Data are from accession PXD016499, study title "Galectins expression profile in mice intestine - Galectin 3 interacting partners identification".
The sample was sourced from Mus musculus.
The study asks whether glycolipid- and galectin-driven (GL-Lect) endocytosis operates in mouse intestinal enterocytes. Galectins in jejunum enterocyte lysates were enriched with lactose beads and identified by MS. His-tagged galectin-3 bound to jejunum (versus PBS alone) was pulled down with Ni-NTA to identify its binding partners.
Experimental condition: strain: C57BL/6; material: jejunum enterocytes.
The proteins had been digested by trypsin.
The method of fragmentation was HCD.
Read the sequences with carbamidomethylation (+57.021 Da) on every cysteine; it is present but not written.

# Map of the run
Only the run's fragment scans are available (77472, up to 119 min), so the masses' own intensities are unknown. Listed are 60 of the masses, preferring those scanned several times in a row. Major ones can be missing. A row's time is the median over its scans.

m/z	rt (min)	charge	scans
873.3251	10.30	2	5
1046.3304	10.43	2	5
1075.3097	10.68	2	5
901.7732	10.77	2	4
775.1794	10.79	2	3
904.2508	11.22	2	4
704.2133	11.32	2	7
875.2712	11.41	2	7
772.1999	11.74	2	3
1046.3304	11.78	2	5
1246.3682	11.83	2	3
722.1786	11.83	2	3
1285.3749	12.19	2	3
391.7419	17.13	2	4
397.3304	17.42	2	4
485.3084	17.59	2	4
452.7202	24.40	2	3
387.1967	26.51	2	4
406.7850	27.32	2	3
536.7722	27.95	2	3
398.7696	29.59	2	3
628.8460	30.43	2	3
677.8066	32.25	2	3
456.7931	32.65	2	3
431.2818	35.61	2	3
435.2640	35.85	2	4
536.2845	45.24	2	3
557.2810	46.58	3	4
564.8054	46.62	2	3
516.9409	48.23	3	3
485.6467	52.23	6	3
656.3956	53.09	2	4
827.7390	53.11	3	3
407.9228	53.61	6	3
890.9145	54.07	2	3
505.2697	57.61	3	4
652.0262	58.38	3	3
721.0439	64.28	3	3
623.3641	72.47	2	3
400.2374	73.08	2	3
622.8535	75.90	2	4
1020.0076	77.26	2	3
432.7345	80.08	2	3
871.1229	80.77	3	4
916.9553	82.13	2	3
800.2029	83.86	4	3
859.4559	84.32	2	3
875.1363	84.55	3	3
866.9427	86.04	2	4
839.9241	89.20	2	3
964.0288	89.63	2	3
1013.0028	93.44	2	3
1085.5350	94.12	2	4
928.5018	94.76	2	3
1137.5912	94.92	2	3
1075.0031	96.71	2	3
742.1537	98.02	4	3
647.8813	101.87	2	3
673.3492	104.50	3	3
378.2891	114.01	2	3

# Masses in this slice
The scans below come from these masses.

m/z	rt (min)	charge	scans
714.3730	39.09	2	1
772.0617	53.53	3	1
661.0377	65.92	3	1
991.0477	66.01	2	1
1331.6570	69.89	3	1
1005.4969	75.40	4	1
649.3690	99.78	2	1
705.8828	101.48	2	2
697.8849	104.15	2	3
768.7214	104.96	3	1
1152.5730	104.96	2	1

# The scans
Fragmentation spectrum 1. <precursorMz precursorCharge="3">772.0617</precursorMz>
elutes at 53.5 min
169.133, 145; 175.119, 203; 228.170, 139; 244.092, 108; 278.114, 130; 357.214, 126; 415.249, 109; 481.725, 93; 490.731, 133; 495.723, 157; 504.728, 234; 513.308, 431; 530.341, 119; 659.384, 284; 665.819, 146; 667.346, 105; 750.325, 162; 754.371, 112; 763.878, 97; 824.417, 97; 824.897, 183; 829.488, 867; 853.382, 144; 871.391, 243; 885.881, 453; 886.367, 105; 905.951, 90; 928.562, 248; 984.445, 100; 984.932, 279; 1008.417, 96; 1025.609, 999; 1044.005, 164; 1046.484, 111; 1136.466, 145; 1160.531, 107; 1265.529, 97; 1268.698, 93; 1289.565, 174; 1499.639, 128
What each peak is: 175.119 = y1 +R | 530.341 = y4 +NLK | 659.384 = y5 +E | 829.488 = y7 +GI | 415.249 = y7^2 | 928.562 = y8 +V | 1025.609 = y9 +P | 513.308 = y9^2 | 1268.698 = y11 +NE | 824.417 = y14^2 +SYE | 905.951 = y15^2 +Y | 1044.005 = y17^2 +EF | 228.170 = b2 +VK | 357.214 = b3 +E | 667.346 = b5 +FY | 754.371 = b6 +S | 1046.484 = b8 +YE | 1160.531 = b9 +N | 1289.565 = b10 +E | 244.092 = internal EN
Hits:
1. VKEFYSYENEPVGIENLKR, confident, 99%

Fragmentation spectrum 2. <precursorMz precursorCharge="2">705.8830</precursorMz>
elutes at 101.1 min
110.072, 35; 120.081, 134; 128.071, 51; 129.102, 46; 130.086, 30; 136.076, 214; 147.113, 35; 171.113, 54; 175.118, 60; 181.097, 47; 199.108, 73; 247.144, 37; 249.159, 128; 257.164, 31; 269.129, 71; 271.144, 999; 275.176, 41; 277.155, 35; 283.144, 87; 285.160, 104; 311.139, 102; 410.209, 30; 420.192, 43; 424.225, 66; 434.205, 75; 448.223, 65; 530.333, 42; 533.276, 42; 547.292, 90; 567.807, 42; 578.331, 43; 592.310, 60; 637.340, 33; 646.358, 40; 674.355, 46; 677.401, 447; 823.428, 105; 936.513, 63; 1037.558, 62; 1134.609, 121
What each peak is: 175.118 = y1 +R | 637.340 = y4 +W[Oxidation]LF | 823.428 = y5 +W | 936.513 = y6 +I | 1037.558 = y7 +T | 1134.609 = y8 +P | 567.807 = y8^2 | 277.155 = b2 +IY | 249.159 = a2 | 120.081 = F immonium | 136.076 = Y immonium
Hits:
1. IYPTIWW[Oxidation]LFR, leaning, 65%
2. IYPTIW[Oxidation]WLFR, doubtful, 10%

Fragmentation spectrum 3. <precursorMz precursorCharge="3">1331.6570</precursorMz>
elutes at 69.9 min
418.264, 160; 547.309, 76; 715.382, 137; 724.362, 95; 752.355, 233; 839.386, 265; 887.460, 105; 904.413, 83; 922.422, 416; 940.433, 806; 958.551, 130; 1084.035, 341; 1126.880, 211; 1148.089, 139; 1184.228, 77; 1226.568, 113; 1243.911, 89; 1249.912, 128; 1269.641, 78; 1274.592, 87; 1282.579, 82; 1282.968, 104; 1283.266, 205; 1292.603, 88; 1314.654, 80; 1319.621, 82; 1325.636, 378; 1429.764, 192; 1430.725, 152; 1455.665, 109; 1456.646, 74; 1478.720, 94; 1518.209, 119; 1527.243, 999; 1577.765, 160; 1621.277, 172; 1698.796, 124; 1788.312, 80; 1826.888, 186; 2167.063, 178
What each peak is: 418.264 = y4 | 547.309 = y5 +E | 958.551 = y9 | 1429.764 = y13 | 715.382 = y13^2 | 2167.063 = y19 | 1084.035 = y19^2 | 1148.089 = y20^2 +K | 1269.641 = y23^2 +GSV | 1478.720 = y27^2 | 1527.243 = y28^2 +P | 1577.765 = y29^2 +T | 1621.277 = y30^2 +S | 752.355 = b7 | 839.386 = b8 +S | 940.433 = b9 +T | 1292.603 = b13 | 1455.665 = b14 +Y | 1698.796 = b17 +GSV | 1826.888 = b18 +K | 1282.579 = b24^2 | 1518.209 = b28^2 | 922.422 = b9-18 | 1274.592 = b13-18 | 724.362 = a7 | 1325.636 = prec-18^3
Hits:
1. LSLEGDHSTPPSAYGSVKPYTNFDAERDALNIETAVK, fairly confident, 90%

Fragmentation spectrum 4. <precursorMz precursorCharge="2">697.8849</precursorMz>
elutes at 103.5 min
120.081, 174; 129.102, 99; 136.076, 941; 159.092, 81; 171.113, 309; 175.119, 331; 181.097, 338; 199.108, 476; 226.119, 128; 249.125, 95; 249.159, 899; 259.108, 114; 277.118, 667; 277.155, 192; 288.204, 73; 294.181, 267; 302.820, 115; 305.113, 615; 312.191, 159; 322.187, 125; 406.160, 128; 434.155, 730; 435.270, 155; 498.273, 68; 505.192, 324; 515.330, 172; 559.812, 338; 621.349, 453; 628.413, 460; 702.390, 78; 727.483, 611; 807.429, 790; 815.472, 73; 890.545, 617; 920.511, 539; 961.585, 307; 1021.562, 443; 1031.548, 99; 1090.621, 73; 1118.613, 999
What each peak is: 175.119 = y1 +R | 322.187 = y2 +F | 435.270 = y3 +L | 621.349 = y4 +W | 807.429 = y5 +W | 920.511 = y6 +I | 1021.562 = y7 +T | 1118.613 = y8 +P | 559.812 = y8^2 | 277.155 = b2 +IY | 249.159 = a2 | 171.113 = internal PT-28 | 181.097 = internal PT-18 | 199.108 = internal PT | 294.181 = internal PTI-18 | 312.191 = internal PTI | 498.273 = internal PTIW | 120.081 = F immonium | 136.076 = Y immonium | 159.092 = W immonium
Hits:
1. IYPTIWWLFR, confident, 99%

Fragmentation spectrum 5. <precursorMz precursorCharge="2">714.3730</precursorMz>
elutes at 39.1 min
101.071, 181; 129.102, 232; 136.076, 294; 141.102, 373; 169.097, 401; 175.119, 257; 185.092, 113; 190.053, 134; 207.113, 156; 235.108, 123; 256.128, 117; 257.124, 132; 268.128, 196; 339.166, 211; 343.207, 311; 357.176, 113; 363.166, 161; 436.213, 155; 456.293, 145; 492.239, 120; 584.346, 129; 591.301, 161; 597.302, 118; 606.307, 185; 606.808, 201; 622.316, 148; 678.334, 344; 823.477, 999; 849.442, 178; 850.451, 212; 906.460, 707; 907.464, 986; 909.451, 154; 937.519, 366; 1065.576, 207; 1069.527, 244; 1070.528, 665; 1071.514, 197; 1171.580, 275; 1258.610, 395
What each peak is: 175.119 = y1 +R | 343.207 = y3 +PA | 456.293 = y4 +L | 584.346 = y5 +Q | 823.477 = y8 +PAA | 937.519 = y9 +N | 1065.576 = y10 +Q | 235.108 = b2 +YA | 363.166 = b3 +Q | 207.113 = a2 | 101.071 = Q immonium | 136.076 = Y immonium
Hits:
1. YAQQNPAAQLPAR, confident, 99%

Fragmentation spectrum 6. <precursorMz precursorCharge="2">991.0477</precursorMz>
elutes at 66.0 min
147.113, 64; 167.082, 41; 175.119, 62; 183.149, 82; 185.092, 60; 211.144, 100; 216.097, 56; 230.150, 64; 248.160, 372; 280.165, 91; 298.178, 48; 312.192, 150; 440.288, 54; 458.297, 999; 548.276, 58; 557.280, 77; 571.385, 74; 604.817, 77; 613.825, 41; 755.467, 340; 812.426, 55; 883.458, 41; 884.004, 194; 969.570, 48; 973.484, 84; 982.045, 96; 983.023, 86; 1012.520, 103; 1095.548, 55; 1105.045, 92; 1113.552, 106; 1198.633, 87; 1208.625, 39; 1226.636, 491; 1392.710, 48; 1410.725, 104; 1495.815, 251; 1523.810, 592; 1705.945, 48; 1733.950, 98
What each peak is: 147.113 = y1 +K | 248.160 = y2 +T | 458.297 = y4 +PI | 571.385 = y5 +L | 755.467 = y7 +PS | 884.004 = y16^2 | 812.426 = b7 | 883.458 = b8 +A | 1113.552 = b10 +ET | 557.280 = b10^2 | 1226.636 = b11 +L | 613.825 = b11^2 | 1410.725 = b13 +PS | 1523.810 = b14 +L | 1733.950 = b16 +PI | 230.150 = y2-18 | 440.288 = y4-18 | 1095.548 = b10-18 | 548.276 = b10-18^2 | 1208.625 = b11-18 | 604.817 = b11-18^2 | 1392.710 = b13-18 | 1495.815 = a14 | 1705.945 = a16 | 982.045 = prec-18^2 | 167.082 = internal PS-18 | 183.149 = internal LP-28 | 185.092 = internal PS | 211.144 = internal LP | 280.165 = internal LPS-18 | 298.178 = internal LPS | 312.192 = internal TLP
Hits:
1. VDQIRAEAETLPSLPITK, confident, 99%

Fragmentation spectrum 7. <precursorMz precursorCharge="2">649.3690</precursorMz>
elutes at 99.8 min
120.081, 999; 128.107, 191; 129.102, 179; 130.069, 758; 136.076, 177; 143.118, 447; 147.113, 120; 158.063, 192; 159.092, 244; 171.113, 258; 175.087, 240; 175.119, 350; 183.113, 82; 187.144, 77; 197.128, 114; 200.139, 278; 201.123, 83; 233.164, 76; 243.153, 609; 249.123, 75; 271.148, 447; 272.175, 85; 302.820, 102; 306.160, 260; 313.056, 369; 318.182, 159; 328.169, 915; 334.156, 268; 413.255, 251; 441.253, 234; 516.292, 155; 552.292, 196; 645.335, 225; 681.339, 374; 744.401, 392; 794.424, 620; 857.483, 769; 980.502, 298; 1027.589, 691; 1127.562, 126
What each peak is: 175.119 = y1 +R | 516.292 = y4 +NQV | 645.335 = y5 +E | 744.401 = y6 +V | 857.483 = y7 +L | 1027.589 = y9 +GI | 158.063 = b1 +[Delta:H(2)C(2)]-M | 271.148 = b2 +L | 328.169 = b3 +G | 441.253 = b4 +I | 130.069 = a1 | 243.153 = a2 | 413.255 = a4 | 143.118 = internal LG-28 | 171.113 = internal LG
Hits:
1. [Delta:H(2)C(2)]-MLGILVENQVR, fairly confident, 85%

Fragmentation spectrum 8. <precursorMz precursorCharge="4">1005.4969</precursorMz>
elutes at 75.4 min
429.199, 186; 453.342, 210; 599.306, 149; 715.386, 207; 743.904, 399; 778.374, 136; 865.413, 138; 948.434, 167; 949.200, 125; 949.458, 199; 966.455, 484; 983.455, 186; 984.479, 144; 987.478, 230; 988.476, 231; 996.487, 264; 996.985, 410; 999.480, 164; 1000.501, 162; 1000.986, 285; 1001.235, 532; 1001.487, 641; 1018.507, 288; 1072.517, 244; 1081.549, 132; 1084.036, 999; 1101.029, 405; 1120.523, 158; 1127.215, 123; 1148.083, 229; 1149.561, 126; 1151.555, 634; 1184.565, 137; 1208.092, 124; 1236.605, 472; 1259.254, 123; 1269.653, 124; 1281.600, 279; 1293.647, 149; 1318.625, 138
What each peak is: 715.386 = y13^2 | 1084.036 = y19^2 | 1148.083 = y20^2 +K | 1269.653 = y23^2 +GSV | 1018.507 = y28^3 | 778.374 = b7 | 865.413 = b8 +S | 966.455 = b9 +T | 1318.625 = b13 | 1120.523 = b31^3 | 948.434 = b9-18 | 1000.986 = prec-18^4 | 1001.235 = prec-17^4 | 1001.487 = prec-17^4 M+1
Hits:
1. [Delta:H(2)C(2)]-LSLEGDHSTPPSAYGSVKPYTNFDAERDALNIETAVK, doubtful, 35%

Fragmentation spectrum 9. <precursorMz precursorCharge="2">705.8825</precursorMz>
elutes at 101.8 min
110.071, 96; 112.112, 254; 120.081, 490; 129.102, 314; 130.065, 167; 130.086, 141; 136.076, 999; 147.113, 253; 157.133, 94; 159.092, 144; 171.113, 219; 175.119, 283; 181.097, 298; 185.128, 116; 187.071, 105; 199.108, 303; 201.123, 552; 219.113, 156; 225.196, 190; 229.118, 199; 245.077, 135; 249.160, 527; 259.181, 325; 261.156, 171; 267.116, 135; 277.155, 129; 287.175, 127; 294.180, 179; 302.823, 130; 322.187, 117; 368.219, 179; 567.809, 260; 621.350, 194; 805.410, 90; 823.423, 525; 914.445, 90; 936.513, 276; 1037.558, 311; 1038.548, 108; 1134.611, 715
Relative to scan 4, the neutral mass is about 16.00 Da heavier. The peaks in common include that scan's b2, y1, y2 and y4. Shifted by that mass, divided by the ion's charge: that scan's y5 to 823.423, y6 to 936.513, y7 to 1037.558, y8 to 1134.611, y8^2 to 567.809.
What each peak is: 175.119 = y1 +R | 322.187 = y2 +F | 621.350 = y4 +WL | 823.423 = y5 +W[Oxidation] | 936.513 = y6 +I | 1037.558 = y7 +T | 1134.611 = y8 +P | 567.809 = y8^2 | 277.155 = b2 +IY | 249.160 = a2 | 171.113 = internal PT-28 | 181.097 = internal PT-18 | 199.108 = internal PT | 120.081 = F immonium | 136.076 = Y immonium | 159.092 = W immonium
Hits:
1. IYPTIW[Oxidation]WLFR, leaning, 75%

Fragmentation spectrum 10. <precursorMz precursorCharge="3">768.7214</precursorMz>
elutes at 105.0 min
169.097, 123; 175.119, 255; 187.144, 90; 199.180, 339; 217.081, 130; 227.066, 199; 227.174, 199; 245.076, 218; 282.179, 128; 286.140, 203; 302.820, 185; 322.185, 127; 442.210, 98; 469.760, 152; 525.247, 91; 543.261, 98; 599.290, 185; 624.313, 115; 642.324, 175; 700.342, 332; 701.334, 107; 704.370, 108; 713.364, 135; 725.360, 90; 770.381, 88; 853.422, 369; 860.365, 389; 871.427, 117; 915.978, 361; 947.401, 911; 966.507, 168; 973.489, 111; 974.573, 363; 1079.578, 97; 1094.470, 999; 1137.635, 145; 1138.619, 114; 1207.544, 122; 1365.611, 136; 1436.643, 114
What each peak is: 175.119 = y1 +R | 322.185 = y2 +F | 599.290 = y4 +NY | 700.342 = y5 +T | 860.365 = y6 +C | 947.401 = y7 +S | 1094.470 = y8 +F | 1207.544 = y9 +I | 1365.611 = y11 +GT | 1436.643 = y12 +A | 227.174 = b2 +LL | 1079.578 = b11-18 | 199.180 = a2 | 169.097 = internal PA | 282.179 = internal LPA | 442.210 = internal PALC | 642.324 = internal PALCTV
Hits:
1. LLPALCTVAGTIFSCTNYFR, confident, 99%

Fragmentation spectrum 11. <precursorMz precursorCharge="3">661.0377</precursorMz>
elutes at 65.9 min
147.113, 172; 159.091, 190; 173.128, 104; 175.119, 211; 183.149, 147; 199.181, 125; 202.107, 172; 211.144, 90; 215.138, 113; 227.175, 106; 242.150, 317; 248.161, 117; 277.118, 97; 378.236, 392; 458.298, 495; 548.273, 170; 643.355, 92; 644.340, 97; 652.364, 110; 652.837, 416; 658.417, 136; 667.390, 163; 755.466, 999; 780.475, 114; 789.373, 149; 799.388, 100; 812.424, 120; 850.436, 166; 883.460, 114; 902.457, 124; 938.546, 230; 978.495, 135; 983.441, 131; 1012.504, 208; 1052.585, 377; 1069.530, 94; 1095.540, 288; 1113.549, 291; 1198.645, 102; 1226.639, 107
The same neutral mass as scan 6, in a different charge state and at about the same time. The peaks in common include that scan's b7, b8, b10, b11, y1, y2, y4 and y7.
What each peak is: 147.113 = y1 +K | 248.161 = y2 +T | 458.298 = y4 +PI | 658.417 = y6 +SL | 755.466 = y7 +P | 378.236 = y7^2 | 812.424 = b7 | 883.460 = b8 +A | 1012.504 = b9 +E | 1113.549 = b10 +T | 1226.639 = b11 +L | 1095.540 = b10-18 | 548.273 = b10-18^2 | 1198.645 = a11 | 183.149 = internal LP-28 | 211.144 = internal LP | 215.138 = internal TL | 242.150 = internal QI
Hits:
1. VDQIRAEAETLPSLPITK, confident, 99%

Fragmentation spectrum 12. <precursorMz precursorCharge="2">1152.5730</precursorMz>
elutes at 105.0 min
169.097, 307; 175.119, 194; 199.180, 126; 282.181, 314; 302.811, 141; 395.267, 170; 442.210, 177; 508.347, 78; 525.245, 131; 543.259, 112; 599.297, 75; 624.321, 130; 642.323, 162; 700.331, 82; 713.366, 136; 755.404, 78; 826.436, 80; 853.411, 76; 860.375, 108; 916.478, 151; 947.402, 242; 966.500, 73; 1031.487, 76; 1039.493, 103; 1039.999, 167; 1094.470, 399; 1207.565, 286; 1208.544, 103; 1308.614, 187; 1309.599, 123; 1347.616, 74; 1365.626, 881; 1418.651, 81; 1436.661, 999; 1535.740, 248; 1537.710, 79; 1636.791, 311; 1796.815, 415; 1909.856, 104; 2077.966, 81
Same neutral mass as scan 10, at another charge and at about the same time. The peaks in common include scan 10's y4, y5, y6, y7, y8, y9, y11 and y12.
What each peak is: 175.119 = y1 +R | 599.297 = y4 +NYF | 700.331 = y5 +T | 860.375 = y6 +C | 947.402 = y7 +S | 1094.470 = y8 +F | 1207.565 = y9 +I | 1308.614 = y10 +T | 1365.626 = y11 +G | 1436.661 = y12 +A | 1535.740 = y13 +V | 1636.791 = y14 +T | 1796.815 = y15 +C | 1909.856 = y16 +L | 2077.966 = y18 +PA | 1039.493 = y18^2 | 395.267 = b4 | 508.347 = b5 +L | 1347.616 = y11-18 | 1418.651 = y12-18 | 199.180 = a2 | 169.097 = internal PA | 282.181 = internal LPA | 442.210 = internal PALC | 543.259 = internal PALCT | 1039.999 = y18^2 M+1
Hits:
1. LLPALCTVAGTIFSCTNYFR, fairly confident, 90%

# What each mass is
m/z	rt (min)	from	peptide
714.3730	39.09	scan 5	YAQQNPAAQLPAR
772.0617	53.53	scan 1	VKEFYSYENEPVGIENLKR
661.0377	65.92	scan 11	VDQIRAEAETLPSLPITK
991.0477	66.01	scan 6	VDQIRAEAETLPSLPITK
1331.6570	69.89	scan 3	LSLEGDHSTPPSAYGSVKPYTNFDAERDALNIETAVK
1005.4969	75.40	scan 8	[Delta:H(2)C(2)]-LSLEGDHSTPPSAYGSVKPYTNFDAERDALNIETAVK (only a guess)
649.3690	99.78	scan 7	[Delta:H(2)C(2)]-MLGILVENQVR
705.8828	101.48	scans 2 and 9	IYPTIW[Oxidation]WLFR (uncertain)
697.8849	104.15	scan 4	IYPTIWWLFR
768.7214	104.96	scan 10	LLPALCTVAGTIFSCTNYFR
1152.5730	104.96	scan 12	LLPALCTVAGTIFSCTNYFR